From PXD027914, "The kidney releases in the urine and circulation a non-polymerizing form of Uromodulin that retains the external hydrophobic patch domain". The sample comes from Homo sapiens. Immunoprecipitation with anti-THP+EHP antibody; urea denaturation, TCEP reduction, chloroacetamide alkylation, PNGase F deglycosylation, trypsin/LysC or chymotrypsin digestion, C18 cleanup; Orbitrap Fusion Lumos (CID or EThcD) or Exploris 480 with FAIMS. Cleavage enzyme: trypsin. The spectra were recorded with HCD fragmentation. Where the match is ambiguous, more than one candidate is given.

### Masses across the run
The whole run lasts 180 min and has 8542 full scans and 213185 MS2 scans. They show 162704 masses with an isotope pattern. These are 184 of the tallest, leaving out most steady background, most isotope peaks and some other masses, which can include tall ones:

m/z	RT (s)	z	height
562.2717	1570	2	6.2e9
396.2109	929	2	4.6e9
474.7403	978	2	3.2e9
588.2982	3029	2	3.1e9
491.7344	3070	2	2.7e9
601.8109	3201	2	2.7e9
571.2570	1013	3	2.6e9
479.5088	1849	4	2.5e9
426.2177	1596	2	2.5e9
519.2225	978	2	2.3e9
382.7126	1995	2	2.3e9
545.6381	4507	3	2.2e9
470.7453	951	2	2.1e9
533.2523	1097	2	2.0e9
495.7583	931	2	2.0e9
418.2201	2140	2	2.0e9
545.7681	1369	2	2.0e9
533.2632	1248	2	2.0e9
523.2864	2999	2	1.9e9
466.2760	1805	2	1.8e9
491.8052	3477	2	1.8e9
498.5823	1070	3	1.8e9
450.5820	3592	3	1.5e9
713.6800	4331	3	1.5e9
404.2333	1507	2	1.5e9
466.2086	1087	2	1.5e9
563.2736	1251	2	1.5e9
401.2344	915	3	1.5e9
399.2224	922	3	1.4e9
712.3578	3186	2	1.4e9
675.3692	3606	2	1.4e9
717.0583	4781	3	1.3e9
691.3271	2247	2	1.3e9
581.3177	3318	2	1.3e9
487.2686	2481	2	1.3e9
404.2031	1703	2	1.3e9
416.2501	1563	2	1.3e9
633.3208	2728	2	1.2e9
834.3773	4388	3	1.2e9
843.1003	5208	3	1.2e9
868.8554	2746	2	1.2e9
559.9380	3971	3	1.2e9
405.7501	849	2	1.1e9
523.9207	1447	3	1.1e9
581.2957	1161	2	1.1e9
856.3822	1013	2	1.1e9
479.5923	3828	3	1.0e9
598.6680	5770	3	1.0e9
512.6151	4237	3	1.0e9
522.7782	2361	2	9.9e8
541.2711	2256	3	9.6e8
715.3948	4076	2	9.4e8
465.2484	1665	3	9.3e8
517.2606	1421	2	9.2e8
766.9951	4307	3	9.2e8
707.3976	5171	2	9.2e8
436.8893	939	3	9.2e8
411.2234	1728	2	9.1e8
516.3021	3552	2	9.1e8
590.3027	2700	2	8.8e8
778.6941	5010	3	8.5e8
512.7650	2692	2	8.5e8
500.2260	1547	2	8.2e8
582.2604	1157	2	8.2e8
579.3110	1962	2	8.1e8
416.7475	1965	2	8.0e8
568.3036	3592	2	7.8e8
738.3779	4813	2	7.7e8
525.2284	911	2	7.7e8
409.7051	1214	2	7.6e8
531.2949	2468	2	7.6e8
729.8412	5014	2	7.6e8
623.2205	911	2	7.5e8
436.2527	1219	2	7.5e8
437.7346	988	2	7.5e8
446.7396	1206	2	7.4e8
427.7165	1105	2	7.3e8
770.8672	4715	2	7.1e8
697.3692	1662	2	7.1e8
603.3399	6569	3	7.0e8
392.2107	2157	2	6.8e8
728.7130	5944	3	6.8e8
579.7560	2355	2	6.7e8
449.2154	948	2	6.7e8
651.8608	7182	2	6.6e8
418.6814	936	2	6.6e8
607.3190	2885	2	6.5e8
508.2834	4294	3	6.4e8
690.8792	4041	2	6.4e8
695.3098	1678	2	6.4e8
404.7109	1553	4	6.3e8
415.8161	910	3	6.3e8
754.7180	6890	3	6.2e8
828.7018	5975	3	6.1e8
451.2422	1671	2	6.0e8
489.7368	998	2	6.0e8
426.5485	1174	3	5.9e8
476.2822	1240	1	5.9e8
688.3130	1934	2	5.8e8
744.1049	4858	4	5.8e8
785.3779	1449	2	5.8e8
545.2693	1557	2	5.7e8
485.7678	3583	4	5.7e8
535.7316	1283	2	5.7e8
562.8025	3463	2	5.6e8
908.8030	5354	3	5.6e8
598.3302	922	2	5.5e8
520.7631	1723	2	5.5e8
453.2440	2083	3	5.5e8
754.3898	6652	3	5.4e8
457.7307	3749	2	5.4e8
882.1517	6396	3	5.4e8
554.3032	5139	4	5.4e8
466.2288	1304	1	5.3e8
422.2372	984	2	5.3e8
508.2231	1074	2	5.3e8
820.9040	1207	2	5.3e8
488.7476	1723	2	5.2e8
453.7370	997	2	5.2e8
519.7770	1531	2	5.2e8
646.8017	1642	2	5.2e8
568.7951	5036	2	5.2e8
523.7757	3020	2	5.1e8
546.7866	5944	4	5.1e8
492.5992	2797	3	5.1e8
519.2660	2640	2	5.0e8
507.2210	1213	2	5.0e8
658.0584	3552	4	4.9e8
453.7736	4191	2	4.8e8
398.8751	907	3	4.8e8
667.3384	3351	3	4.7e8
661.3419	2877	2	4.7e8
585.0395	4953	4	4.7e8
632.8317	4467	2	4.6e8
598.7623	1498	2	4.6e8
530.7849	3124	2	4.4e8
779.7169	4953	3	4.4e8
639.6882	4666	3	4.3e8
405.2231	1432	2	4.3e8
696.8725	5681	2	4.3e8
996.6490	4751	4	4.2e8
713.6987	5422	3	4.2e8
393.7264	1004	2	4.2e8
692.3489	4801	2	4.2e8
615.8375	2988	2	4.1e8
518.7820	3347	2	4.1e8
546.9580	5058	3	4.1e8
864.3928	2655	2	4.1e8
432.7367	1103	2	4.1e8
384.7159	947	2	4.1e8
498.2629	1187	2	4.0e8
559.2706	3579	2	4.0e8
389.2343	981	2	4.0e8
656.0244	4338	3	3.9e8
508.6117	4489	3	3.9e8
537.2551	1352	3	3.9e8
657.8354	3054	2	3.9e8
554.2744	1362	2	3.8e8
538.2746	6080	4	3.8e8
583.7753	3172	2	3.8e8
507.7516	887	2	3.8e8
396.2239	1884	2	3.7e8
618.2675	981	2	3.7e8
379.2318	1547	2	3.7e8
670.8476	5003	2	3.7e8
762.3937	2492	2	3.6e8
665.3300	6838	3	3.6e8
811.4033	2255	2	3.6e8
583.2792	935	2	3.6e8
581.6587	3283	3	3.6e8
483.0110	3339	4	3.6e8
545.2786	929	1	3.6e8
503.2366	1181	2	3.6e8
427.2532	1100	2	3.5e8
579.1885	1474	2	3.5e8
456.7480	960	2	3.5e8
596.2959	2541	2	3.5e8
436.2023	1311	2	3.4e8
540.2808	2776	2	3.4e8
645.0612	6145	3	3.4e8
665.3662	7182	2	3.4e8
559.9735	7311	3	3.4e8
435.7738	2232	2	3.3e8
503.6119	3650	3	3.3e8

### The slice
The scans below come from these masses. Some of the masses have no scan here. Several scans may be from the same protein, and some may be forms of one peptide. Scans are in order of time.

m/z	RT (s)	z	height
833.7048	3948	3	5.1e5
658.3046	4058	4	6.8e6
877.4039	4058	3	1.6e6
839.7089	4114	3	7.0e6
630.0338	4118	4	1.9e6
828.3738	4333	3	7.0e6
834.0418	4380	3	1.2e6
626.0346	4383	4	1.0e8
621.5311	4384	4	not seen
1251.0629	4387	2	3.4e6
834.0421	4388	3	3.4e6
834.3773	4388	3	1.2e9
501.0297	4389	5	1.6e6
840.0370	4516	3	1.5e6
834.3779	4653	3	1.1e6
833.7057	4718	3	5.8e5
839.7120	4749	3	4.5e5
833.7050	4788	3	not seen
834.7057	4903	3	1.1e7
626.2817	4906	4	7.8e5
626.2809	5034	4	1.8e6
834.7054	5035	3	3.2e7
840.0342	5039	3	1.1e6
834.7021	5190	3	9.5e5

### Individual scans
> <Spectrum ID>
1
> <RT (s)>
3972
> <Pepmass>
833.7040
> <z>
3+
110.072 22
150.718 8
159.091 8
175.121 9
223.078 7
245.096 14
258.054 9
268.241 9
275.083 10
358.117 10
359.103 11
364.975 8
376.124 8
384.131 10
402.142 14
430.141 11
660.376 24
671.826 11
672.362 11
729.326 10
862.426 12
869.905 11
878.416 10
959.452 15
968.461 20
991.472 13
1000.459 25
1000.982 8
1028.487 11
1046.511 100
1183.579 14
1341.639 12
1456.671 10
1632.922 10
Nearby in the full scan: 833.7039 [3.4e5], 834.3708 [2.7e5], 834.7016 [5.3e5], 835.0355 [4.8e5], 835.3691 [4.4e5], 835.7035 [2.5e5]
Fragment ions: 175.121 (y1) | 660.376 (y6) | 862.426 (y8) | 1046.511 (y10) | 1183.579 (y11) | 1341.639 (y13) | 258.054 (b2) | 359.103 (b3) | 430.141 (b4) | 991.472 (y18-17(2+)) | 402.142 (a4) | 245.096 (int(PM[Oxidation])) | 110.072 (Imm-H) | 159.091 (Imm-W)
Call: C[Pyro-carbamidomethyl]NTAAPM[Oxidation]WLNGTHPSSDEGIVSR (confidence 35%)
Protein: Uromodulin (UMOD, P07911), if the peptide is right

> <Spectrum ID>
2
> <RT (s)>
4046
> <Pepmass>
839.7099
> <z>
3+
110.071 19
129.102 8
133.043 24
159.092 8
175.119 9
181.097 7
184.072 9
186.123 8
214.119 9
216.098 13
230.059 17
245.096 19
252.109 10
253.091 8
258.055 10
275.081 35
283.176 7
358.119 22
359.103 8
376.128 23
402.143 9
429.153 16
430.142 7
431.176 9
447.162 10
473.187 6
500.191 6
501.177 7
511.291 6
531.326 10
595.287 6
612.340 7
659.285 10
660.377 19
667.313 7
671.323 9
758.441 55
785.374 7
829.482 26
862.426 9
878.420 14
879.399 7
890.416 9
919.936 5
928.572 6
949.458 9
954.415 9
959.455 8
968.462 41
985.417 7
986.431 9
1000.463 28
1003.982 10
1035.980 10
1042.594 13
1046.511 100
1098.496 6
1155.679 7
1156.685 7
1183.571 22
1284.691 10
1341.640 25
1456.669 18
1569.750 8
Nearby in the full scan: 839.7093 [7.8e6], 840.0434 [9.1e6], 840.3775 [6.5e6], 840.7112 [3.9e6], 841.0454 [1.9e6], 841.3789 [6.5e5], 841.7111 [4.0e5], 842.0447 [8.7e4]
Fragment ions: 175.119 (y1) | 531.326 (y5) | 862.426 (y8) | 949.458 (y9) | 1046.511 (y10) | 1183.571 (y11) | 1341.640 (y13) | 671.323 (y13(2+)) | 1456.669 (y14) | 1569.750 (y15) | 785.374 (y15(2+)) | 878.420 (y16(2+)) | 1000.463 (y18(2+)) | 1035.980 (y19(2+)) | 275.081 (b2) | 376.128 (b3) | 447.162 (b4) | 968.462 (y18-64(2+)) | 1003.982 (y19-64(2+)) | 258.055 (b2-17) | 358.119 (b3-18) | 359.103 (b3-17) | 429.153 (b4-18) | 430.142 (b4-17) | 500.191 (b5-18) | 501.177 (b5-17) | 133.043 (a1) | 216.098 (int(NT)) | 245.096 (int(PM[Oxidation])) | 431.176 (int(PM[Oxidation]W)) | 659.285 (int(PM[Oxidation]WLN[Deamidated])) | 110.071 (Imm-H) | 159.092 (Imm-W)
Call: C[Carbamidomethyl]NTAAPM[Oxidation]WLN[Deamidated]GTHPSSDEGIVSR (confidence 90%); C[Carbamidomethyl]NTAAP[Oxidation]MWLN[Deamidated]GTHPSSDEGIVSR (confidence 10%)
These differ only in where the modification sits.
Protein: Uromodulin (UMOD, P07911)

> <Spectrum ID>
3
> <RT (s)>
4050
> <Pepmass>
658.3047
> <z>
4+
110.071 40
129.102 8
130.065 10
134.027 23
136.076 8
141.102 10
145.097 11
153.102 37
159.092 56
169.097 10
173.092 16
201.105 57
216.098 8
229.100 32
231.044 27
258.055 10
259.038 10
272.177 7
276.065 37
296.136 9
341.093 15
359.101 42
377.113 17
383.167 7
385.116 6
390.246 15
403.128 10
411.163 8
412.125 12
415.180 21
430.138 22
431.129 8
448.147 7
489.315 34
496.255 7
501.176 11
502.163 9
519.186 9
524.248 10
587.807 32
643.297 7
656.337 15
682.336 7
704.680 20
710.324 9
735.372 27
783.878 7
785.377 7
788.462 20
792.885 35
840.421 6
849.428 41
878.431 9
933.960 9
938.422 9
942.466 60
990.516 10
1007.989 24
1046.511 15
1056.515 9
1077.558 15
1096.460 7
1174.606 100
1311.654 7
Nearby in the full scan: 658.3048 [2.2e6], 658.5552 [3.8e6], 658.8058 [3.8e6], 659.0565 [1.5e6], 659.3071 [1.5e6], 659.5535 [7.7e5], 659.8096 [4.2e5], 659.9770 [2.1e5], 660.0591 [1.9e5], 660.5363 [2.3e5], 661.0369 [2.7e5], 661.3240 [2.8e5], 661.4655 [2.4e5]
Fragment ions: 390.246 (y3) | 489.315 (y4) | 788.462 (y7) | 990.516 (y9) | 1077.558 (y10) | 1174.606 (y11) | 587.807 (y11(2+)) | 656.337 (y12(2+)) | 735.372 (y14(2+)) | 792.885 (y15(2+)) | 849.428 (y16(2+)) | 942.466 (y17(2+)) | 1007.989 (y18(2+)) | 1056.515 (y19(2+)) | 704.680 (y19(3+)) | 276.065 (b2) | 377.113 (b3) | 448.147 (b4) | 519.186 (b5) | 129.102 (y1-18) | 783.878 (y15-18(2+)) | 840.421 (y16-18(2+)) | 933.960 (y17-17(2+)) | 258.055 (b2-18) | 259.038 (b2-17) | 359.101 (b3-18) | 430.138 (b4-18) | 501.176 (b5-18) | 502.163 (b5-17) | 141.102 (int(AP-28)) | 145.097 (int(TA-28)) | 169.097 (int(AP)) | 173.092 (int(TA)) | 201.105 (int(PM-28)) | 229.100 (int(PM)) | 296.136 (int(GTH)) | 411.163 (int(N[Deamidated]GTH)) | 415.180 (int(PMW)) | 110.071 (Imm-H) | 159.092 (Imm-W)
Call: C[Carbamidomethyl]N[Deamidated]TAAPMWLN[Deamidated]GTHPSSDEGIVSRK (confidence 99%)
Protein: Uromodulin (UMOD, P07911)

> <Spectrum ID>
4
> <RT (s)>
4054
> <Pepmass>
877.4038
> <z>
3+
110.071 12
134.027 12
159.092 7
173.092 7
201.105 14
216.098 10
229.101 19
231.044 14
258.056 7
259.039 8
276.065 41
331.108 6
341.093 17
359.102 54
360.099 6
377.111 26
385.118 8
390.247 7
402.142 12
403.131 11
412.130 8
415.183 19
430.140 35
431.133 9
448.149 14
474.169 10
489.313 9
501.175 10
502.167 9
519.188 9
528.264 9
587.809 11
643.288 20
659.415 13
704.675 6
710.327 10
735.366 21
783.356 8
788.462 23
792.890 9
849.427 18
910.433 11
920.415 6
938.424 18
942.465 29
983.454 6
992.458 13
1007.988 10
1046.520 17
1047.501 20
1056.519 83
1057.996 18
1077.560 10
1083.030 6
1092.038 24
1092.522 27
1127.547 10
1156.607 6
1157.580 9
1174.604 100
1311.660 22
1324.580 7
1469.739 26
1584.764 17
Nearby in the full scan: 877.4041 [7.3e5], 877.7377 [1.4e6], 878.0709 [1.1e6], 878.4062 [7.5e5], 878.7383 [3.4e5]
The same neutral mass as scan 3, in a different charge state and at about the same time. Shared peaks include scan 3's y11, y11(2+), y14(2+), y15(2+), y16(2+), y17(2+), y18(2+) and y19(2+).
Fragment ions: 390.247 (y3) | 489.313 (y4) | 659.415 (y6) | 788.462 (y7) | 1077.560 (y10) | 1174.604 (y11) | 587.809 (y11(2+)) | 1311.660 (y12) | 1469.739 (y14) | 735.366 (y14(2+)) | 1584.764 (y15) | 792.890 (y15(2+)) | 849.427 (y16(2+)) | 942.465 (y17(2+)) | 1007.988 (y18(2+)) | 1056.519 (y19(2+)) | 1092.038 (y20(2+)) | 1127.547 (y21(2+)) | 276.065 (b2) | 377.111 (b3) | 448.149 (b4) | 519.188 (b5) | 1156.607 (y11-18) | 1157.580 (y11-17) | 1047.501 (y19-18(2+)) | 1083.030 (y20-18(2+)) | 258.056 (b2-18) | 259.039 (b2-17) | 359.102 (b3-18) | 430.140 (b4-18) | 501.175 (b5-18) | 502.167 (b5-17) | 173.092 (int(TA)) | 201.105 (int(PM-28)) | 229.101 (int(PM)) | 415.183 (int(PMW)) | 528.264 (int(PMWL)) | 643.288 (int(PMWLN[Deamidated])) | 110.071 (Imm-H) | 159.092 (Imm-W)
Call: C[Carbamidomethyl]N[Deamidated]TAAPMWLN[Deamidated]GTHPSSDEGIVSRK (confidence 99%)
Protein: Uromodulin (UMOD, P07911)

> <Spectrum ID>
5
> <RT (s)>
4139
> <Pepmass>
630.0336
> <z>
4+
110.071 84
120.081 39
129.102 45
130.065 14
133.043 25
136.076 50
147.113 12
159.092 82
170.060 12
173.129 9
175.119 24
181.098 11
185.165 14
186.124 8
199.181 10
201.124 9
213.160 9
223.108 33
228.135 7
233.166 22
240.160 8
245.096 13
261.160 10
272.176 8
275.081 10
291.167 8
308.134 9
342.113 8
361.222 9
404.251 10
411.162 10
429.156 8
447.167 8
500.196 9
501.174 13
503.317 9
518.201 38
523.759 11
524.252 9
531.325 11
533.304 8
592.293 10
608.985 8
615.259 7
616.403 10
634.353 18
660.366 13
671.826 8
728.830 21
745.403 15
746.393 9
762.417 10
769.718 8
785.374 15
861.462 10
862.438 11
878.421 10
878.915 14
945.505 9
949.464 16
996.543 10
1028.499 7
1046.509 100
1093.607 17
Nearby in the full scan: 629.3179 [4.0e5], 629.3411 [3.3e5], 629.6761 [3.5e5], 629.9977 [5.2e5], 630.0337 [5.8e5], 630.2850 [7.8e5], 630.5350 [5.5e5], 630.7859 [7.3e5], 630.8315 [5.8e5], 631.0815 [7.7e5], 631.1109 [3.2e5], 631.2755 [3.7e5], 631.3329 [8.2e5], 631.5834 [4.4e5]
Same neutral mass as scan 2, at another charge, but 2 min later. Recurring here: that scan's b4, y1, y5, y8, y9, y10, y15(2+) and y16(2+).
Fragment ions: 175.119 (y1) | 361.222 (y3) | 531.325 (y5) | 660.366 (y6) | 862.438 (y8) | 949.464 (y9) | 1046.509 (y10) | 523.759 (y10(2+)) | 592.293 (y11(2+)) | 728.830 (y14(2+)) | 785.374 (y15(2+)) | 878.421 (y16(2+)) | 275.081 (b2) | 447.167 (b4) | 518.201 (b5) | 615.259 (b6) | 1028.499 (y10-18) | 429.156 (b4-18) | 500.196 (b5-18) | 501.174 (b5-17) | 133.043 (a1) | 185.165 (int(IV-28)) | 213.160 (int(IV)) | 245.096 (int(PM[Oxidation])) | 411.162 (int(N[Deamidated]GTH)) | 110.071 (Imm-H) | 159.092 (Imm-W) | 878.915 (y16(2+) M+1)
Call: C[Carbamidomethyl]NTAAPM[Oxidation]WLN[Deamidated]GTHPSSDEGIVSR (confidence 80%)
Protein: Uromodulin (UMOD, P07911), if the peptide is right

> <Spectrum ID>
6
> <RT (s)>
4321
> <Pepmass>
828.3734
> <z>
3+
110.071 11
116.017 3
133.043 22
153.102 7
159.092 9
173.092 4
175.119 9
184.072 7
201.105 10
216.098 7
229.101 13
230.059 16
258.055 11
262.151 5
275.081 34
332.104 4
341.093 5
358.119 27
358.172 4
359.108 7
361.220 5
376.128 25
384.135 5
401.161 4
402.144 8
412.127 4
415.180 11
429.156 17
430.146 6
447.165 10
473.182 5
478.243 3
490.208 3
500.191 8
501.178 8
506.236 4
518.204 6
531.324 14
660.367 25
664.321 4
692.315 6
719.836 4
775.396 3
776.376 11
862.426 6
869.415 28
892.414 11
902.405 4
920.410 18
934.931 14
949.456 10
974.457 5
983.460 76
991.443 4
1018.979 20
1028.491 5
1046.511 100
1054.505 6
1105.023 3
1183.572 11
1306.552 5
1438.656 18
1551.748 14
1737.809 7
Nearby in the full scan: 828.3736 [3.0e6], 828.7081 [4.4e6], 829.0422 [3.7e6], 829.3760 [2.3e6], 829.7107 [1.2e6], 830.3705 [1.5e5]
Relative to scan 2, the neutral mass is about 34.01 Da lighter. Shared peaks include that scan's b3, b4, y1, y5, y8, y9, y10 and y11. Moved by the same mass, divided by the ion's charge: scan 2's y18(2+) to 983.460, y19(2+) to 1018.979.
Fragment ions: 175.119 (y1) | 262.151 (y2) | 361.220 (y3) | 531.324 (y5) | 660.367 (y6) | 775.396 (y7) | 862.426 (y8) | 949.456 (y9) | 1046.511 (y10) | 1183.572 (y11) | 1438.656 (y14) | 719.836 (y14(2+)) | 1551.748 (y15) | 776.376 (y15(2+)) | 1737.809 (y16) | 869.415 (y16(2+)) | 934.931 (y17(2+)) | 983.460 (y18(2+)) | 1018.979 (y19(2+)) | 1054.505 (y20(2+)) | 1105.023 (y21(2+)) | 275.081 (b2) | 376.128 (b3) | 447.165 (b4) | 518.204 (b5) | 1028.491 (y10-18) | 974.457 (y18-18(2+)) | 258.055 (b2-17) | 358.119 (b3-18) | 429.156 (b4-18) | 500.191 (b5-18) | 501.178 (b5-17) | 133.043 (a1) | 490.208 (a5) | 173.092 (int(TA)) | 201.105 (int(PM-28)) | 216.098 (int(NT)) | 229.101 (int(PM)) | 358.172 (int(NTAA)) | 415.180 (int(PMW)) | 110.071 (Imm-H) | 159.092 (Imm-W)
Call: C[Carbamidomethyl]NTAAPMWLN[Ammonia-loss]GTHPSSDEGIVSR (confidence 70%)
Protein: Uromodulin (UMOD, P07911), if the peptide is right

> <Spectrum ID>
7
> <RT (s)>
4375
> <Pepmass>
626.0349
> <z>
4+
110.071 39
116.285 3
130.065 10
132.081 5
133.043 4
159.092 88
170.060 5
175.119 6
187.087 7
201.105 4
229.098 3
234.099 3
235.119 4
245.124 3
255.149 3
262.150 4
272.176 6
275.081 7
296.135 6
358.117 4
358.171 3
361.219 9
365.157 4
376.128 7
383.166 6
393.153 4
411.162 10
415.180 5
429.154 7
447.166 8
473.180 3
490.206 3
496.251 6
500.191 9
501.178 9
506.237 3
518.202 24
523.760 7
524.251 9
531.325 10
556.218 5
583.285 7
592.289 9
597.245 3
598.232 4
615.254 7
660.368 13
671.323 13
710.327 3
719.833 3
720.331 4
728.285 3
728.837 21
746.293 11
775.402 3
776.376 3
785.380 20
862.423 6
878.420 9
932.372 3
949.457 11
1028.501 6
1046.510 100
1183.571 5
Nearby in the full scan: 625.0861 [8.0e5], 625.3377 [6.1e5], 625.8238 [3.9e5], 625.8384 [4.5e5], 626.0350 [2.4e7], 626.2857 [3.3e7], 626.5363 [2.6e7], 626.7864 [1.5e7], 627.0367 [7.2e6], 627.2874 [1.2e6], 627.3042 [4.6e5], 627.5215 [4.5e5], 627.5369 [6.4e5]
Against scan 2, the neutral mass is about 16.00 Da lighter. The peaks in common include scan 2's y5, y8, y9, y10, y11, y13(2+), y15(2+) and y16(2+).
Fragment ions: 175.119 (y1) | 262.150 (y2) | 361.219 (y3) | 531.325 (y5) | 660.368 (y6) | 862.423 (y8) | 949.457 (y9) | 1046.510 (y10) | 523.760 (y10(2+)) | 1183.571 (y11) | 592.289 (y11(2+)) | 671.323 (y13(2+)) | 728.837 (y14(2+)) | 785.380 (y15(2+)) | 878.420 (y16(2+)) | 275.081 (b2) | 376.128 (b3) | 447.166 (b4) | 518.202 (b5) | 615.254 (b6) | 746.293 (b7) | 932.372 (b8) | 245.124 (y2-17) | 1028.501 (y10-18) | 583.285 (y11-18(2+)) | 719.833 (y14-18(2+)) | 776.376 (y15-18(2+)) | 358.117 (b3-18) | 429.154 (b4-18) | 500.191 (b5-18) | 501.178 (b5-17) | 597.245 (b6-18) | 598.232 (b6-17) | 728.285 (b7-18) | 133.043 (a1) | 490.206 (a5) | 235.119 (int(HP)) | 296.135 (int(GTH)) | 358.171 (int(NTAA)) | 411.162 (int(N[Deamidated]GTH)) | 415.180 (int(PMW)) | 110.071 (Imm-H) | 159.092 (Imm-W) | 720.331 (y14-18(2+) M+1)
Call: C[Carbamidomethyl]NTAAPMWLN[Deamidated]GTHPSSDEGIVSR (confidence 99%)
Protein: Uromodulin (UMOD, P07911)

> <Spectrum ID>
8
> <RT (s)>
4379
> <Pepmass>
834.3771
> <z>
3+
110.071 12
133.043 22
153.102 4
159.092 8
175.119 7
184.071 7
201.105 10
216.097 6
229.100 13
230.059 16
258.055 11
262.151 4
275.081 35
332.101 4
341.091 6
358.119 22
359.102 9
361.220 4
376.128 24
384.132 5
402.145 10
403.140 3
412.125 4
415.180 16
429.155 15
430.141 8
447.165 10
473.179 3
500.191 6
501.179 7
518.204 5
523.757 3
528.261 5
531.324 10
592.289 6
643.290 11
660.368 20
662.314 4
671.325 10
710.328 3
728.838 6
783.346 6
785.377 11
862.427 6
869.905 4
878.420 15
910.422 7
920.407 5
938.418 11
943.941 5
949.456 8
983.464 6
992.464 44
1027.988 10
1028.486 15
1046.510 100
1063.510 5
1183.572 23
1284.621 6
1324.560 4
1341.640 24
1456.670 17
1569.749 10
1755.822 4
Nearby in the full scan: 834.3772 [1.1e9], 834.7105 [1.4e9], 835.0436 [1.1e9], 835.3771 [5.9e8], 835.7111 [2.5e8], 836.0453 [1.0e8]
Same neutral mass as scan 7, in a different charge state and at about the same time. The peaks in common include that scan's y10, y10(2+), y11, y11(2+), y13(2+), y14(2+), y15(2+) and y16(2+).
Fragment ions: 175.119 (y1) | 262.151 (y2) | 361.220 (y3) | 531.324 (y5) | 660.368 (y6) | 862.427 (y8) | 949.456 (y9) | 1046.510 (y10) | 523.757 (y10(2+)) | 1183.572 (y11) | 592.289 (y11(2+)) | 1284.621 (y12) | 1341.640 (y13) | 671.325 (y13(2+)) | 1456.670 (y14) | 728.838 (y14(2+)) | 1569.749 (y15) | 785.377 (y15(2+)) | 1755.822 (y16) | 878.420 (y16(2+)) | 943.941 (y17(2+)) | 992.464 (y18(2+)) | 1027.988 (y19(2+)) | 1063.510 (y20(2+)) | 275.081 (b2) | 376.128 (b3) | 447.165 (b4) | 518.204 (b5) | 662.314 (y13-18(2+)) | 869.905 (y16-17(2+)) | 983.464 (y18-18(2+)) | 258.055 (b2-17) | 358.119 (b3-18) | 359.102 (b3-17) | 429.155 (b4-18) | 430.141 (b4-17) | 500.191 (b5-18) | 501.179 (b5-17) | 133.043 (a1) | 201.105 (int(PM-28)) | 216.097 (int(NT)) | 229.100 (int(PM)) | 415.180 (int(PMW)) | 528.261 (int(PMWL)) | 643.290 (int(PMWLN[Deamidated])) | 110.071 (Imm-H) | 159.092 (Imm-W) | 1028.486 (y19(2+) M+1)
Call: C[Carbamidomethyl]NTAAPMWLN[Deamidated]GTHPSSDEGIVSR (confidence 99%)
Protein: Uromodulin (UMOD, P07911)

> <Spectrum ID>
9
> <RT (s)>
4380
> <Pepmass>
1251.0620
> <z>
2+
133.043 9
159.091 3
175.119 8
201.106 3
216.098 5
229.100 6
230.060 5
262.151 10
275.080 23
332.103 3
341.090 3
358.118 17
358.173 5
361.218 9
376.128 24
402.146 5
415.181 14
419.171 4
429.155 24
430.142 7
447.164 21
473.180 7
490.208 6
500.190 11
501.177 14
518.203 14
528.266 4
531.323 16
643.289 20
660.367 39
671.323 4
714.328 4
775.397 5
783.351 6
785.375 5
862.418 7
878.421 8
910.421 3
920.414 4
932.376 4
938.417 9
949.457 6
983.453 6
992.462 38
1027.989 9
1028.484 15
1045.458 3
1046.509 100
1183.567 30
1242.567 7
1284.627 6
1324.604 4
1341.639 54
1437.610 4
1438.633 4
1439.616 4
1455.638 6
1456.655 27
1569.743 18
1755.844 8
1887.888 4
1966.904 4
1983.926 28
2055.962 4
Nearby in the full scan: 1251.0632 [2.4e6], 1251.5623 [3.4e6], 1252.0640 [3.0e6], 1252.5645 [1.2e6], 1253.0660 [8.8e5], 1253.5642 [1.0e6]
The same neutral mass as scan 8, in a different charge state and at about the same time. Shared peaks include scan 8's y13(2+), y14, y15, y15(2+), y16, y16(2+), y18(2+) and y19(2+).
Fragment ions: 175.119 (y1) | 262.151 (y2) | 361.218 (y3) | 531.323 (y5) | 660.367 (y6) | 775.397 (y7) | 862.418 (y8) | 949.457 (y9) | 1046.509 (y10) | 1183.567 (y11) | 1284.627 (y12) | 1341.639 (y13) | 671.323 (y13(2+)) | 1456.655 (y14) | 1569.743 (y15) | 785.375 (y15(2+)) | 1755.844 (y16) | 878.421 (y16(2+)) | 1983.926 (y18) | 992.462 (y18(2+)) | 1027.989 (y19(2+)) | 275.080 (b2) | 376.128 (b3) | 447.164 (b4) | 518.203 (b5) | 932.376 (b8) | 1045.458 (b9) | 1324.604 (y13-17) | 1966.904 (y18-17) | 983.453 (y18-18(2+)) | 358.118 (b3-18) | 429.155 (b4-18) | 430.142 (b4-17) | 500.190 (b5-18) | 501.177 (b5-17) | 1437.610 (b13-18) | 133.043 (a1) | 419.171 (a4) | 490.208 (a5) | 201.106 (int(PM-28)) | 216.098 (int(NT)) | 229.100 (int(PM)) | 358.173 (int(NTAA)) | 415.181 (int(PMW)) | 528.266 (int(PMWL)) | 643.289 (int(PMWLN[Deamidated])) | 159.091 (Imm-W) | 1028.484 (y19(2+) M+1)
Call: C[Carbamidomethyl]NTAAPMWLN[Deamidated]GTHPSSDEGIVSR (confidence 99%)
Protein: Uromodulin (UMOD, P07911)

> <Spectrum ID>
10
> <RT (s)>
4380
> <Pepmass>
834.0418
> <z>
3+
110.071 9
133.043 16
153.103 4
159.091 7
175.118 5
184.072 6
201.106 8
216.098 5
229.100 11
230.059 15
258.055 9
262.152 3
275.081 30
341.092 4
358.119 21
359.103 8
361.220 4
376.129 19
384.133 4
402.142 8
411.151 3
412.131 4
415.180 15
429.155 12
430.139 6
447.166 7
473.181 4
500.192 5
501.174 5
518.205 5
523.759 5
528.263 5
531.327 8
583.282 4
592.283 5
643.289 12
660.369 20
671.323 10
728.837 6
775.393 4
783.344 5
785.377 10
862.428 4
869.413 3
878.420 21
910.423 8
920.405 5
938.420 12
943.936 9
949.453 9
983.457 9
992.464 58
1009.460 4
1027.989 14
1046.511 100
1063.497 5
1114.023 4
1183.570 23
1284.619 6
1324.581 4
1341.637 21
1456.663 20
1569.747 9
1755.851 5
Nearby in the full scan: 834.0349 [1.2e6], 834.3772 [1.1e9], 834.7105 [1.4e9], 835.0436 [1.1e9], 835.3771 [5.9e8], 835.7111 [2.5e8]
Relative to scan 9, the neutral mass is about 1.01 Da lighter. The peaks in common include that scan's y7, y8, y9, y10, y11, y12, y13 and y13(2+).
Fragment ions: 175.118 (y1) | 262.152 (y2) | 361.220 (y3) | 531.327 (y5) | 660.369 (y6) | 775.393 (y7) | 862.428 (y8) | 949.453 (y9) | 1046.511 (y10) | 523.759 (y10(2+)) | 1183.570 (y11) | 592.283 (y11(2+)) | 1284.619 (y12) | 1341.637 (y13) | 671.323 (y13(2+)) | 275.081 (b2) | 376.129 (b3) | 447.166 (b4) | 518.205 (b5) | 583.282 (y11-18(2+)) | 869.413 (y16-17(2+)) | 983.457 (y18-17(2+)) | 258.055 (b2-17) | 358.119 (b3-18) | 359.103 (b3-17) | 429.155 (b4-18) | 430.139 (b4-17) | 500.192 (b5-18) | 501.174 (b5-17) | 133.043 (a1) | 201.106 (int(PM-28)) | 216.098 (int(NT)) | 229.100 (int(PM)) | 415.180 (int(PMW)) | 528.263 (int(PMWL)) | 110.071 (Imm-H) | 159.091 (Imm-W)
Call: C[Carbamidomethyl]NTAAPMWLNGTHPSSDEGIVSR (confidence 90%)
Protein: Uromodulin (UMOD, P07911)

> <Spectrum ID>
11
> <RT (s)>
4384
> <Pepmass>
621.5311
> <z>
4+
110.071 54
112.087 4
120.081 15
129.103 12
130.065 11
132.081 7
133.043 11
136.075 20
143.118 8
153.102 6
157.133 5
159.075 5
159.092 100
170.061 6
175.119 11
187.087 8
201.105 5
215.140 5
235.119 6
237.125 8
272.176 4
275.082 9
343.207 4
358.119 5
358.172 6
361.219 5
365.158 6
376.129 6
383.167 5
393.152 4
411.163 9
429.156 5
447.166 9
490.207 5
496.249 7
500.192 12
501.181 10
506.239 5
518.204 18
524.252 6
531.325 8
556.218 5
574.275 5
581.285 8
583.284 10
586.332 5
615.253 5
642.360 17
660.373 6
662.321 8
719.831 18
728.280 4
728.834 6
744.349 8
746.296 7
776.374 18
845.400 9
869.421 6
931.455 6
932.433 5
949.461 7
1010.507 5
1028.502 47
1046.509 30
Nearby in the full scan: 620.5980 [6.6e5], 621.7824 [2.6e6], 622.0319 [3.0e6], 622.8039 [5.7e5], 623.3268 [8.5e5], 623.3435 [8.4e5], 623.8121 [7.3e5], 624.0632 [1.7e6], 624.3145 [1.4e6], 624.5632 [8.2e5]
Relative to scan 10, this peptide measures about 17.01 Da lighter. Recurring here: scan 10's b4, b5, y1, y3, y5, y6, y9 and y10.
Fragment ions: 175.119 (y1) | 361.219 (y3) | 531.325 (y5) | 660.373 (y6) | 949.461 (y9) | 1046.509 (y10) | 719.831 (y14(2+)) | 776.374 (y15(2+)) | 869.421 (y16(2+)) | 275.082 (b2) | 376.129 (b3) | 447.166 (b4) | 518.204 (b5) | 615.253 (b6) | 746.296 (b7) | 343.207 (y3-18) | 642.360 (y6-18) | 845.400 (y8-17) | 931.455 (y9-18) | 932.433 (y9-17) | 1028.502 (y10-18) | 583.284 (y11-18(2+)) | 662.321 (y13-18(2+)) | 358.119 (b3-18) | 429.156 (b4-18) | 500.192 (b5-18) | 501.181 (b5-17) | 728.280 (b7-18) | 133.043 (a1) | 490.207 (a5) | 159.075 (int(GT)) | 235.119 (int(HP)) | 358.172 (int(NTAA)) | 393.152 (int(N[Ammonia-loss]GTH)) | 110.071 (Imm-H) | 112.087 (Imm-R-17) | 159.092 (Imm-W)
Call: C[Carbamidomethyl]NTAAPMWLN[Ammonia-loss]GTHPSSDEGIVSR (confidence 70%)
Protein: Uromodulin (UMOD, P07911), if the peptide is right

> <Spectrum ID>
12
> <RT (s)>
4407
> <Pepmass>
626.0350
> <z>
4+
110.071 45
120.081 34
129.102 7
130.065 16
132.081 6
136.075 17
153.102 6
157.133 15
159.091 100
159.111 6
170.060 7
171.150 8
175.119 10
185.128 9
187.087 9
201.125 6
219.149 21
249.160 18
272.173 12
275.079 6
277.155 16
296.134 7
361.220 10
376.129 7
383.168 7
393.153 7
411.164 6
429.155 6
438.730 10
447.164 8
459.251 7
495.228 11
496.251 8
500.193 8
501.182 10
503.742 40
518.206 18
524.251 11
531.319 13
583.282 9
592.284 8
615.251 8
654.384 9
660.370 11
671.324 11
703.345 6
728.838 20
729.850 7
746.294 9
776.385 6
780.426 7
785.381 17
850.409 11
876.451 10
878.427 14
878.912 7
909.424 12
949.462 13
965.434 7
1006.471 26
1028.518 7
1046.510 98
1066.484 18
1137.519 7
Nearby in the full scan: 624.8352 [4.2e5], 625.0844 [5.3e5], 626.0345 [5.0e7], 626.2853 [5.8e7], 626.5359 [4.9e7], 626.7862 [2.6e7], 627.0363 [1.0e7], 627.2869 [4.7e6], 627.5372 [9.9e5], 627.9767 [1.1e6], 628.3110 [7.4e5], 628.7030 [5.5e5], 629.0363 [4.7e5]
Same precursor as scan 7. Shared peaks include scan 7's y6, y9, y10, y11(2+), y13(2+), y14(2+), y15(2+) and y16(2+).
Fragment ions: 175.119 (y1) | 361.220 (y3) | 531.319 (y5) | 660.370 (y6) | 949.462 (y9) | 1046.510 (y10) | 592.284 (y11(2+)) | 671.324 (y13(2+)) | 728.838 (y14(2+)) | 785.381 (y15(2+)) | 878.427 (y16(2+)) | 275.079 (b2) | 376.129 (b3) | 447.164 (b4) | 518.206 (b5) | 615.251 (b6) | 746.294 (b7) | 1028.518 (y10-18) | 583.282 (y11-18(2+)) | 776.385 (y15-18(2+)) | 429.155 (b4-18) | 500.193 (b5-18) | 501.182 (b5-17) | 296.134 (int(GTH)) | 411.164 (int(N[Deamidated]GTH)) | 110.071 (Imm-H) | 159.091 (Imm-W)
Call: C[Carbamidomethyl]NTAAPMWLN[Deamidated]GTHPSSDEGIVSR (confidence 99%)
Protein: Uromodulin (UMOD, P07911)

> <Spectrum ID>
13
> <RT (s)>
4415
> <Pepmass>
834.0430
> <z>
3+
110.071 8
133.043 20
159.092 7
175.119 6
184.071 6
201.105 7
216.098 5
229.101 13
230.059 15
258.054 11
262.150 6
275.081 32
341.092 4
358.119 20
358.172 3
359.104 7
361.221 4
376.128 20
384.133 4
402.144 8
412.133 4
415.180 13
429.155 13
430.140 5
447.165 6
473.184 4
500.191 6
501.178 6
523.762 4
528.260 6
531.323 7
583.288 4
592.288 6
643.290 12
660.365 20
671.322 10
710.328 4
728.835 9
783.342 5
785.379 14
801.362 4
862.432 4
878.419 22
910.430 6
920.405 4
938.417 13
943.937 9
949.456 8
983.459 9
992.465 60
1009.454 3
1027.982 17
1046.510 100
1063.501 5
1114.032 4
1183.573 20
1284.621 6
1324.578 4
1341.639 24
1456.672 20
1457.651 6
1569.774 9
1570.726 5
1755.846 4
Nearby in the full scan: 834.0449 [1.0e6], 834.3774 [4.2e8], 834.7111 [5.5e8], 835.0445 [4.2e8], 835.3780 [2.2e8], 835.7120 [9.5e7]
The same precursor as scan 10. The peaks in common include that scan's y9, y10, y10(2+), y11, y11(2+), y12, y13 and y13(2+).
Fragment ions: 175.119 (y1) | 262.150 (y2) | 361.221 (y3) | 531.323 (y5) | 660.365 (y6) | 862.432 (y8) | 949.456 (y9) | 1046.510 (y10) | 523.762 (y10(2+)) | 1183.573 (y11) | 592.288 (y11(2+)) | 1284.621 (y12) | 1341.639 (y13) | 671.322 (y13(2+)) | 275.081 (b2) | 376.128 (b3) | 447.165 (b4) | 583.288 (y11-18(2+)) | 983.459 (y18-17(2+)) | 258.054 (b2-17) | 358.119 (b3-18) | 359.104 (b3-17) | 429.155 (b4-18) | 430.140 (b4-17) | 500.191 (b5-18) | 501.178 (b5-17) | 133.043 (a1) | 201.105 (int(PM-28)) | 216.098 (int(NT)) | 229.101 (int(PM)) | 358.172 (int(NTAA)) | 415.180 (int(PMW)) | 528.260 (int(PMWL)) | 110.071 (Imm-H) | 159.092 (Imm-W)
Call: C[Carbamidomethyl]NTAAPMWLNGTHPSSDEGIVSR (confidence 90%)
Protein: Uromodulin (UMOD, P07911)

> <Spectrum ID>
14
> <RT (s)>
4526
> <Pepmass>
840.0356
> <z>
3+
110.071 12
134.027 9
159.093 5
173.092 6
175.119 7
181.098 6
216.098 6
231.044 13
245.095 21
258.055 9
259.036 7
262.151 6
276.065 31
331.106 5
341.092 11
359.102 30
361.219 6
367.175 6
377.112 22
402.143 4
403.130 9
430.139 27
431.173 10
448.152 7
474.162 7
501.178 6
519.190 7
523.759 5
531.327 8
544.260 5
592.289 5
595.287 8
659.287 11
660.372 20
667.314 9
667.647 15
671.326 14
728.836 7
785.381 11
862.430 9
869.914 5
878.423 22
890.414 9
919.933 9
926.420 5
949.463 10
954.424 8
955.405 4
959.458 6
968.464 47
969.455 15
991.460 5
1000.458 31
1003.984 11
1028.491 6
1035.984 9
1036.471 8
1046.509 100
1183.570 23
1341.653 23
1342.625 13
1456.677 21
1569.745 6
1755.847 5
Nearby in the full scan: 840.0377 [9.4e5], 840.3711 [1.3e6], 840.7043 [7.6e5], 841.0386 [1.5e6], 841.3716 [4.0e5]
Compared with scan 2, the neutral mass is about 0.98 Da heavier. The peaks in common include that scan's y13, y13(2+), y14, y15, y15(2+), y16(2+), y18(2+) and y19(2+). Shifted by that mass: that scan's b2 to 276.065, b3 to 377.112.
Fragment ions: 175.119 (y1) | 262.151 (y2) | 361.219 (y3) | 531.327 (y5) | 660.372 (y6) | 862.430 (y8) | 949.463 (y9) | 1046.509 (y10) | 523.759 (y10(2+)) | 1183.570 (y11) | 592.289 (y11(2+)) | 1341.653 (y13) | 671.326 (y13(2+)) | 1456.677 (y14) | 728.836 (y14(2+)) | 1569.745 (y15) | 785.381 (y15(2+)) | 1755.847 (y16) | 878.423 (y16(2+)) | 1000.458 (y18(2+)) | 1035.984 (y19(2+)) | 276.065 (b2) | 377.112 (b3) | 448.152 (b4) | 519.190 (b5) | 1028.491 (y10-18) | 869.914 (y16-17(2+)) | 968.464 (y18-64(2+)) | 991.460 (y18-18(2+)) | 1003.984 (y19-64(2+)) | 258.055 (b2-18) | 259.036 (b2-17) | 359.102 (b3-18) | 430.139 (b4-18) | 501.178 (b5-18) | 173.092 (int(TA)) | 245.095 (int(PM[Oxidation])) | 431.173 (int(PM[Oxidation]W)) | 544.260 (int(PM[Oxidation]WL)) | 659.287 (int(PM[Oxidation]WLN[Deamidated])) | 110.071 (Imm-H) | 159.093 (Imm-W)
Call: C[Carbamidomethyl]N[Deamidated]TAAPM[Oxidation]WLN[Deamidated]GTHPSSDEGIVSR (confidence 85%); C[Carbamidomethyl]N[Deamidated]TAAP[Oxidation]MWLN[Deamidated]GTHPSSDEGIVSR (confidence 10%)
These differ only in where the modification sits.
Protein: Uromodulin (UMOD, P07911)

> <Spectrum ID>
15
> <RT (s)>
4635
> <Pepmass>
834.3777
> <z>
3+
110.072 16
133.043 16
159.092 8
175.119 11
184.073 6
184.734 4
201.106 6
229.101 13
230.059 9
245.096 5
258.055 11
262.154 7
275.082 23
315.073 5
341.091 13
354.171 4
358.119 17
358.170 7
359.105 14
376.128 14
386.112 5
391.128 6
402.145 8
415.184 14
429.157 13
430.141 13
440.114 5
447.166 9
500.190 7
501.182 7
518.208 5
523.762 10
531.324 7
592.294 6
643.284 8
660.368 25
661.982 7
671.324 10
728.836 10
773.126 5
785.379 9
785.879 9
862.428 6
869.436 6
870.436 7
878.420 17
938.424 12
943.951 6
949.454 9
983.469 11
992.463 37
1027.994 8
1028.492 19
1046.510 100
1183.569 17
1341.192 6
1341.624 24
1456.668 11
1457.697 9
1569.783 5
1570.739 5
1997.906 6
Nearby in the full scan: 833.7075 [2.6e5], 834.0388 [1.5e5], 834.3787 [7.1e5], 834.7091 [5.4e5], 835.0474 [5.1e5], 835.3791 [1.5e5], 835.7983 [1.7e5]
The same neutral mass as scan 12, in a different charge state, but 4 min later. Recurring here: scan 12's y6, y9, y10, y11(2+), y13(2+), y14(2+), y15(2+) and y16(2+).
Fragment ions: 175.119 (y1) | 262.154 (y2) | 531.324 (y5) | 660.368 (y6) | 862.428 (y8) | 949.454 (y9) | 1046.510 (y10) | 523.762 (y10(2+)) | 1183.569 (y11) | 592.294 (y11(2+)) | 1341.624 (y13) | 671.324 (y13(2+)) | 1456.668 (y14) | 728.836 (y14(2+)) | 785.379 (y15(2+)) | 878.420 (y16(2+)) | 943.951 (y17(2+)) | 992.463 (y18(2+)) | 1027.994 (y19(2+)) | 275.082 (b2) | 376.128 (b3) | 447.166 (b4) | 518.208 (b5) | 1028.492 (y10-18) | 983.469 (y18-18(2+)) | 258.055 (b2-17) | 358.119 (b3-18) | 359.105 (b3-17) | 429.157 (b4-18) | 430.141 (b4-17) | 500.190 (b5-18) | 501.182 (b5-17) | 133.043 (a1) | 201.106 (int(PM-28)) | 229.101 (int(PM)) | 358.170 (int(NTAA)) | 415.184 (int(DEGI)) | 110.072 (Imm-H) | 159.092 (Imm-W) | 785.879 (y15(2+) M+1)
Call: C[Carbamidomethyl]NTAAPMWLN[Deamidated]GTHPSSDEGIVSR (confidence 99%)
Protein: Uromodulin (UMOD, P07911)

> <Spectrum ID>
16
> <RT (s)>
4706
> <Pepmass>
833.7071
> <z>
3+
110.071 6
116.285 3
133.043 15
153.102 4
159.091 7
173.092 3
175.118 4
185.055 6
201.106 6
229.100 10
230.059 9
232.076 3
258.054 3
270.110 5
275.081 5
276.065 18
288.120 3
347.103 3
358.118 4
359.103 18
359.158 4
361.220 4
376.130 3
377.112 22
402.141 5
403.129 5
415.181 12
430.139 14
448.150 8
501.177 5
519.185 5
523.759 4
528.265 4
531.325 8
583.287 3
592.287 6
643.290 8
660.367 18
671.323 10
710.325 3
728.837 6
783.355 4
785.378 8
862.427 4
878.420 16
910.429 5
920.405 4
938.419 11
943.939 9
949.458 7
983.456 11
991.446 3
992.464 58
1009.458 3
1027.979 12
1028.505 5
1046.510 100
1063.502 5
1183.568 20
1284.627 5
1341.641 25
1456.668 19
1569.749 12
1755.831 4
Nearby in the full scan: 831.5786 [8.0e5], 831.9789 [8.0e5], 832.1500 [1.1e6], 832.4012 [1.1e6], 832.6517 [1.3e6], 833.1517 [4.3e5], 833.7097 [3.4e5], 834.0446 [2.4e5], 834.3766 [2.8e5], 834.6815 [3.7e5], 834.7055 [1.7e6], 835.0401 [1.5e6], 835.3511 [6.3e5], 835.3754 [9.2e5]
Against scan 10, this peptide measures about 1.00 Da lighter. The peaks in common include scan 10's y9, y10, y10(2+), y11, y11(2+), y12, y13 and y13(2+).
Fragment ions: 175.118 (y1) | 361.220 (y3) | 531.325 (y5) | 660.367 (y6) | 862.427 (y8) | 949.458 (y9) | 1046.510 (y10) | 523.759 (y10(2+)) | 1183.568 (y11) | 592.287 (y11(2+)) | 1284.627 (y12) | 1341.641 (y13) | 671.323 (y13(2+)) | 275.081 (b2) | 376.130 (b3) | 1028.505 (y10-18) | 583.287 (y11-18(2+)) | 258.054 (b2-17) | 358.118 (b3-18) | 359.103 (b3-17) | 430.139 (b4-17) | 501.177 (b5-17) | 133.043 (a1) | 173.092 (int(TA)) | 415.181 (int(DEGI)) | 110.071 (Imm-H) | 159.091 (Imm-W)
Call: C[Carbamidomethyl]NTAAPM[Oxidation]WLN[Ammonia-loss]GTHPSSDEGIVSR (confidence 60%)
Protein: Uromodulin (UMOD, P07911), if the peptide is right

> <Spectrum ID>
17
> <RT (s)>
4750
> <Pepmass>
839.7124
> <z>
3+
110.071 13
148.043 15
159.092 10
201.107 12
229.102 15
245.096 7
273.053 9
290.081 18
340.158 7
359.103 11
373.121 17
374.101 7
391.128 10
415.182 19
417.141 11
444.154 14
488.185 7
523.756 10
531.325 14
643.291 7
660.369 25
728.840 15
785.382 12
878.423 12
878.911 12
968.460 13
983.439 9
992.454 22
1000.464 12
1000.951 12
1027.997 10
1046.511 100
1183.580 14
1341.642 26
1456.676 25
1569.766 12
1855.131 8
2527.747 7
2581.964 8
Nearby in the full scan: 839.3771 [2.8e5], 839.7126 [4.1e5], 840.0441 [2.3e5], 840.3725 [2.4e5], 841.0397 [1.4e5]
Same precursor as scan 2, but 12 min later. Recurring here: scan 2's y10, y11, y13, y14, y15, y15(2+), y16(2+) and y18(2+).
Fragment ions: 531.325 (y5) | 660.369 (y6) | 1046.511 (y10) | 523.756 (y10(2+)) | 1183.580 (y11) | 1341.642 (y13) | 1456.676 (y14) | 728.840 (y14(2+)) | 1569.766 (y15) | 785.382 (y15(2+)) | 878.423 (y16(2+)) | 1000.464 (y18(2+)) | 359.103 (b3-17) | 245.096 (int(PM[Oxidation])) | 415.182 (int(DEGI)) | 110.071 (Imm-H) | 159.092 (Imm-W)
Call: C[Carbamidomethyl]NTAAPM[Oxidation]WLN[Deamidated]GTHPSSDEGIVSR (confidence 75%); C[Carbamidomethyl]NTAAP[Oxidation]MWLN[Deamidated]GTHPSSDEGIVSR (confidence 10%)
These differ only in where the modification sits.
Protein: Uromodulin (UMOD, P07911)

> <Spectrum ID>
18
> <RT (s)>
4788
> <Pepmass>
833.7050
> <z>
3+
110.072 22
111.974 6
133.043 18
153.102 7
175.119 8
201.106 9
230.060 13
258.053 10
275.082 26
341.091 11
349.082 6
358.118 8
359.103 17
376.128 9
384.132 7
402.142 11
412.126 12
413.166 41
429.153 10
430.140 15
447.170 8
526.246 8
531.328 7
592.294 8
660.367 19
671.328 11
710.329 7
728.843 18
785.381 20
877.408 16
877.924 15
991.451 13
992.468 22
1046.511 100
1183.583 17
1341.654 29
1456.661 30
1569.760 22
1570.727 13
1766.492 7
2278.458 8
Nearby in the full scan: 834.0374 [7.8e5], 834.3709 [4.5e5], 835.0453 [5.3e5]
Fragment ions: 175.119 (y1) | 531.328 (y5) | 660.367 (y6) | 1046.511 (y10) | 1183.583 (y11) | 592.294 (y11(2+)) | 1341.654 (y13) | 671.328 (y13(2+)) | 877.924 (y16(2+)) | 258.053 (b2) | 359.103 (b3) | 430.140 (b4) | 991.451 (y18-17(2+)) | 341.091 (b3-18) | 412.126 (b4-18) | 230.060 (a2) | 402.142 (a4) | 110.072 (Imm-H)
Call: C[Pyro-carbamidomethyl]NTAAPM[Oxidation]WLNGTHPSSDEGIVSR (confidence 35%)
Protein: Uromodulin (UMOD, P07911), if the peptide is right

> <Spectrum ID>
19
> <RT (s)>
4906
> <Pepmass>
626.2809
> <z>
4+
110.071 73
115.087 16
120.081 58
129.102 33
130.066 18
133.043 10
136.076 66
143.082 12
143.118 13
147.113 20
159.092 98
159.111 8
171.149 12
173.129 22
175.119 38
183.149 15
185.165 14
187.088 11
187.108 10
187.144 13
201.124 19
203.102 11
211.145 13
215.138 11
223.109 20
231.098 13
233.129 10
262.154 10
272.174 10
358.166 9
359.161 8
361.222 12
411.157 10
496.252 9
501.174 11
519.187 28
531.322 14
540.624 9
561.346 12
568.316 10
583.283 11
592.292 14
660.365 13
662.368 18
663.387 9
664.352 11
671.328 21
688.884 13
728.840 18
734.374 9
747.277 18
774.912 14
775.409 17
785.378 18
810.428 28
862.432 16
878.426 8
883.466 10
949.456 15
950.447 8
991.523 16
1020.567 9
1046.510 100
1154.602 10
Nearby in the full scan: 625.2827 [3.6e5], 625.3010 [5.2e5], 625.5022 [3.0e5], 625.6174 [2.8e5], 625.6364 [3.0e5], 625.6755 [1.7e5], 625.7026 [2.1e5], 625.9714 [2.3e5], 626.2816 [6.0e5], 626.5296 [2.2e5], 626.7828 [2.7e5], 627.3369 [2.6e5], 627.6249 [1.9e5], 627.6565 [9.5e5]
Against scan 15, this peptide measures about 0.98 Da heavier. Shared peaks include that scan's y8, y9, y10, y11(2+), y13(2+), y14(2+), y15(2+) and y16(2+). Moved by the same mass: scan 15's b5 to 519.187.
Fragment ions: 175.119 (y1) | 262.154 (y2) | 361.222 (y3) | 531.322 (y5) | 660.365 (y6) | 775.409 (y7) | 862.432 (y8) | 949.456 (y9) | 1046.510 (y10) | 592.292 (y11(2+)) | 671.328 (y13(2+)) | 728.840 (y14(2+)) | 785.378 (y15(2+)) | 878.426 (y16(2+)) | 519.187 (b5) | 747.277 (b7) | 583.283 (y11-18(2+)) | 501.174 (b5-18) | 133.043 (a1) | 115.087 (int(AA-28)) | 143.082 (int(AA)) | 187.108 (int(VS)) | 110.071 (Imm-H) | 159.092 (Imm-W)
Call: C[Carbamidomethyl]N[Deamidated]TAAPMWLN[Deamidated]GTHPSSDEGIVSR (confidence 95%)
Protein: Uromodulin (UMOD, P07911)

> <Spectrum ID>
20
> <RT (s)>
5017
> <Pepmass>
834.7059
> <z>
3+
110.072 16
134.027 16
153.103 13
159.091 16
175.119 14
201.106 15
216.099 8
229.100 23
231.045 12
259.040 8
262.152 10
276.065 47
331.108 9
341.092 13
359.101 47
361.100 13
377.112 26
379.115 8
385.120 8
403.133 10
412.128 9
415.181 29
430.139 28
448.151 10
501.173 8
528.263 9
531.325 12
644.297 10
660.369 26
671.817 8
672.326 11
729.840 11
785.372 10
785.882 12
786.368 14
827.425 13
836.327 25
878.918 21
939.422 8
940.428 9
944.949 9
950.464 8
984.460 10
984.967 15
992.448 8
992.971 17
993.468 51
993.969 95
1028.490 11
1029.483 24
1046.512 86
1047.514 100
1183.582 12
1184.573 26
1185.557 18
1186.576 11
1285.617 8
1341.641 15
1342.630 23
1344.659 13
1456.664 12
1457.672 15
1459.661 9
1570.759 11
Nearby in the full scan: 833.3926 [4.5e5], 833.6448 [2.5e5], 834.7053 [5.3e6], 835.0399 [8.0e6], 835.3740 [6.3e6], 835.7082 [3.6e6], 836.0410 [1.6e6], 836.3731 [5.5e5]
The same neutral mass as scan 19, at another charge, but 2 min later. Shared peaks include that scan's y1, y2, y5, y6, y10 and y15(2+).
Fragment ions: 175.119 (y1) | 262.152 (y2) | 531.325 (y5) | 660.369 (y6) | 1046.512 (y10) | 1183.582 (y11) | 1341.641 (y13) | 1456.664 (y14) | 785.372 (y15(2+)) | 276.065 (b2) | 377.112 (b3) | 448.151 (b4) | 1028.490 (y10-18) | 1029.483 (y10-17) | 259.040 (b2-17) | 359.101 (b3-18) | 430.139 (b4-18) | 501.173 (b5-18) | 415.181 (int(PMW)) | 528.263 (int(PMWL)) | 110.072 (Imm-H) | 159.091 (Imm-W) | 1047.514 (y10 M+1) | 1457.672 (y14 M+1)
Call: C[Carbamidomethyl]N[Deamidated]TAAPMWLN[Deamidated]GTHPSSDEGIVSR (confidence 99%)
Protein: Uromodulin (UMOD, P07911)

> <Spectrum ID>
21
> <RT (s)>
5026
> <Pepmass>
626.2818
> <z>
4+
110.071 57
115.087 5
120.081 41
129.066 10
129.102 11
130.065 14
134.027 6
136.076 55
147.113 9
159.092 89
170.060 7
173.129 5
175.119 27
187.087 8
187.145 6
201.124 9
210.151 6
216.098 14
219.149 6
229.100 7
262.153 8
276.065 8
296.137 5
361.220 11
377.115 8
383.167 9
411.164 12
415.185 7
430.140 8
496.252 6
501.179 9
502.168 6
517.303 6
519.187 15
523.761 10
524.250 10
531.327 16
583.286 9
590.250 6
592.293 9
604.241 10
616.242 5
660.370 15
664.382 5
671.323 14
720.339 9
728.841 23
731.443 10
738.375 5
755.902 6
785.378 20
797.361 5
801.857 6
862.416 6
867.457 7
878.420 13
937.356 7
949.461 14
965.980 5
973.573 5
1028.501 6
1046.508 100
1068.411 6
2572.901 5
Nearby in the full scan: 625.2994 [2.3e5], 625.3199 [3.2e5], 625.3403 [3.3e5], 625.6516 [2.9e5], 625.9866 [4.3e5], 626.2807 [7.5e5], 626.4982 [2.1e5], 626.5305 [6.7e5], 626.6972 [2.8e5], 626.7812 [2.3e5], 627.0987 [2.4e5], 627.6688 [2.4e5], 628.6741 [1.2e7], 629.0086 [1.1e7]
The same neutral mass as scan 20, in a different charge state and at about the same time. Shared peaks include scan 20's b2, b3, y1, y2, y5, y6, y10 and y15(2+).
Fragment ions: 175.119 (y1) | 262.153 (y2) | 361.220 (y3) | 531.327 (y5) | 660.370 (y6) | 862.416 (y8) | 949.461 (y9) | 1046.508 (y10) | 523.761 (y10(2+)) | 592.293 (y11(2+)) | 671.323 (y13(2+)) | 728.841 (y14(2+)) | 785.378 (y15(2+)) | 878.420 (y16(2+)) | 276.065 (b2) | 377.115 (b3) | 519.187 (b5) | 616.242 (b6) | 1028.501 (y10-18) | 583.286 (y11-18(2+)) | 430.140 (b4-18) | 501.179 (b5-18) | 502.168 (b5-17) | 229.100 (int(PM)) | 296.137 (int(GTH)) | 411.164 (int(N[Deamidated]GTH)) | 415.185 (int(DEGI)) | 110.071 (Imm-H) | 159.092 (Imm-W)
Call: C[Carbamidomethyl]N[Deamidated]TAAPMWLN[Deamidated]GTHPSSDEGIVSR (confidence 99%)
Protein: Uromodulin (UMOD, P07911)

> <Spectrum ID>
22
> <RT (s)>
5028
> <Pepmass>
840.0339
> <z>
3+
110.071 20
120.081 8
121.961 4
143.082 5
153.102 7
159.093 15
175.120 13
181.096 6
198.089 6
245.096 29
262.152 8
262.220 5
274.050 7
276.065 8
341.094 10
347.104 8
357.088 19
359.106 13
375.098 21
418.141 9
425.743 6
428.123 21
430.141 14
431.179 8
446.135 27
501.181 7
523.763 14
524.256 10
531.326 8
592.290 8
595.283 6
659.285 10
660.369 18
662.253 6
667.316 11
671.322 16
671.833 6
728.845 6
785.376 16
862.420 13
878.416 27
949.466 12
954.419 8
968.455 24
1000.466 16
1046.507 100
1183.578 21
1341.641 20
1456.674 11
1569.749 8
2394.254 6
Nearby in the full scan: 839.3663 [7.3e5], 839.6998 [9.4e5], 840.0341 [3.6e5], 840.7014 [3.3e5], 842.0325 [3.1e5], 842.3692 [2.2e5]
Same precursor as scan 14, but 8 min later. Recurring here: that scan's y13, y13(2+), y14, y14(2+), y15, y15(2+), y16(2+) and y18(2+).
Fragment ions: 175.120 (y1) | 262.152 (y2) | 531.326 (y5) | 660.369 (y6) | 862.420 (y8) | 949.466 (y9) | 1046.507 (y10) | 523.763 (y10(2+)) | 1183.578 (y11) | 592.290 (y11(2+)) | 1341.641 (y13) | 671.322 (y13(2+)) | 1456.674 (y14) | 728.845 (y14(2+)) | 1569.749 (y15) | 785.376 (y15(2+)) | 878.416 (y16(2+)) | 1000.466 (y18(2+)) | 276.065 (b2) | 359.106 (b3-18) | 430.141 (b4-18) | 501.181 (b5-18) | 143.082 (int(AA)) | 245.096 (int(PM[Oxidation])) | 431.179 (int(PM[Oxidation]W)) | 659.285 (int(PM[Oxidation]WLN[Deamidated])) | 110.071 (Imm-H) | 159.093 (Imm-W)
Call: C[Carbamidomethyl]N[Deamidated]TAAPM[Oxidation]WLN[Deamidated]GTHPSSDEGIVSR (confidence 85%); C[Carbamidomethyl]N[Deamidated]TAAP[Oxidation]MWLN[Deamidated]GTHPSSDEGIVSR (confidence 10%)
These differ only in where the modification sits.
Protein: Uromodulin (UMOD, P07911)

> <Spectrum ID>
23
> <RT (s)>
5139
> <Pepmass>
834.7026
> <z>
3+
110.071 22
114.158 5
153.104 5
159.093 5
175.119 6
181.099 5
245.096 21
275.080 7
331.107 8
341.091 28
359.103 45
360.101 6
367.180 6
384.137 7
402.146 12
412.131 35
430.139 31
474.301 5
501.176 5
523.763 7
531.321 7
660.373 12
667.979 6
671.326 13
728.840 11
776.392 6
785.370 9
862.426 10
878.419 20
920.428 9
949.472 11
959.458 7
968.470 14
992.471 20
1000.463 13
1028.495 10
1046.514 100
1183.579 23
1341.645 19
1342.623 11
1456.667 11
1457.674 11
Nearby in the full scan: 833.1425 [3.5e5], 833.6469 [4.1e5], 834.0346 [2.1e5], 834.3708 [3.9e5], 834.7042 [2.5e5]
Same neutral mass as scan 19, in a different charge state, but 4 min later. Recurring here: that scan's y6, y8, y9, y10, y13(2+), y14(2+), y15(2+) and y16(2+).
Fragment ions: 175.119 (y1) | 474.301 (y4) | 531.321 (y5) | 660.373 (y6) | 862.426 (y8) | 949.472 (y9) | 1046.514 (y10) | 523.763 (y10(2+)) | 1183.579 (y11) | 1341.645 (y13) | 671.326 (y13(2+)) | 1456.667 (y14) | 728.840 (y14(2+)) | 785.370 (y15(2+)) | 878.419 (y16(2+)) | 992.471 (y18(2+)) | 1028.495 (y10-18) | 359.103 (b3-18) | 430.139 (b4-18) | 501.176 (b5-18) | 110.071 (Imm-H) | 159.093 (Imm-W) | 1457.674 (y14 M+1)
Call: C[Carbamidomethyl]N[Deamidated]TAAPMWLN[Deamidated]GTHPSSDEGIVSR (confidence 80%)
Protein: Uromodulin (UMOD, P07911), if the peptide is right

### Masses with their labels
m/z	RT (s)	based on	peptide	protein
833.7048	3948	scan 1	C[Pyro-carbamidomethyl]NTAAPM[Oxidation]WLNGTHPSSDEGIVSR (only a guess)	UMOD, if the peptide is right
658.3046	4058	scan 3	C[Carbamidomethyl]N[Deamidated]TAAPMWLN[Deamidated]GTHPSSDEGIVSRK	UMOD
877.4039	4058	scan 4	C[Carbamidomethyl]N[Deamidated]TAAPMWLN[Deamidated]GTHPSSDEGIVSRK	UMOD
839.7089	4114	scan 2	C[Carbamidomethyl]NTAAPM[Oxidation]WLN[Deamidated]GTHPSSDEGIVSR (site uncertain)	UMOD
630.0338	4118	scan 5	C[Carbamidomethyl]NTAAPM[Oxidation]WLN[Deamidated]GTHPSSDEGIVSR (uncertain)	UMOD, if the peptide is right
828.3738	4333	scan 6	C[Carbamidomethyl]NTAAPMWLN[Ammonia-loss]GTHPSSDEGIVSR (uncertain)	UMOD, if the peptide is right
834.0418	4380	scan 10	C[Carbamidomethyl]NTAAPMWLNGTHPSSDEGIVSR	UMOD
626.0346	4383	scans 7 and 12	C[Carbamidomethyl]NTAAPMWLN[Deamidated]GTHPSSDEGIVSR	UMOD
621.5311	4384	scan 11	C[Carbamidomethyl]NTAAPMWLN[Ammonia-loss]GTHPSSDEGIVSR (uncertain)	UMOD, if the peptide is right
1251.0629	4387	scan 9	C[Carbamidomethyl]NTAAPMWLN[Deamidated]GTHPSSDEGIVSR	UMOD
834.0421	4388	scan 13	C[Carbamidomethyl]NTAAPMWLNGTHPSSDEGIVSR	UMOD
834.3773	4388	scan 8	C[Carbamidomethyl]NTAAPMWLN[Deamidated]GTHPSSDEGIVSR	UMOD
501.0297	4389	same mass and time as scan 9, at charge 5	C[Carbamidomethyl]NTAAPMWLN[Deamidated]GTHPSSDEGIVSR	UMOD
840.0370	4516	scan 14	C[Carbamidomethyl]N[Deamidated]TAAPM[Oxidation]WLN[Deamidated]GTHPSSDEGIVSR (site uncertain)	UMOD
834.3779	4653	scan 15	C[Carbamidomethyl]NTAAPMWLN[Deamidated]GTHPSSDEGIVSR	UMOD
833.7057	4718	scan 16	C[Carbamidomethyl]NTAAPM[Oxidation]WLN[Ammonia-loss]GTHPSSDEGIVSR (uncertain)	UMOD, if the peptide is right
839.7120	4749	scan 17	C[Carbamidomethyl]NTAAPM[Oxidation]WLN[Deamidated]GTHPSSDEGIVSR (site uncertain)	UMOD
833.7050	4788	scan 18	C[Pyro-carbamidomethyl]NTAAPM[Oxidation]WLNGTHPSSDEGIVSR (only a guess)	UMOD, if the peptide is right
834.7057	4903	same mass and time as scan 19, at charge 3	C[Carbamidomethyl]N[Deamidated]TAAPMWLN[Deamidated]GTHPSSDEGIVSR	UMOD
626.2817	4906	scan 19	C[Carbamidomethyl]N[Deamidated]TAAPMWLN[Deamidated]GTHPSSDEGIVSR	UMOD
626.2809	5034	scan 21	C[Carbamidomethyl]N[Deamidated]TAAPMWLN[Deamidated]GTHPSSDEGIVSR	UMOD
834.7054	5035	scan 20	C[Carbamidomethyl]N[Deamidated]TAAPMWLN[Deamidated]GTHPSSDEGIVSR	UMOD
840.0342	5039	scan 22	C[Carbamidomethyl]N[Deamidated]TAAPM[Oxidation]WLN[Deamidated]GTHPSSDEGIVSR (site uncertain)	UMOD
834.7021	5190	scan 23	C[Carbamidomethyl]N[Deamidated]TAAPMWLN[Deamidated]GTHPSSDEGIVSR (uncertain)	UMOD, if the peptide is right

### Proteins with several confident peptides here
- Scans 2, 3, 4, 7, 8, 9, 10, 12, 13, 14, 15, 17, 19, 20, 21 and 22: 2 peptides of Uromodulin (UMOD, P07911). These scans cover residues 223-246 of its 640 residues. Scans 1, 5, 6, 11, 16, 18 and 23 may belong here too.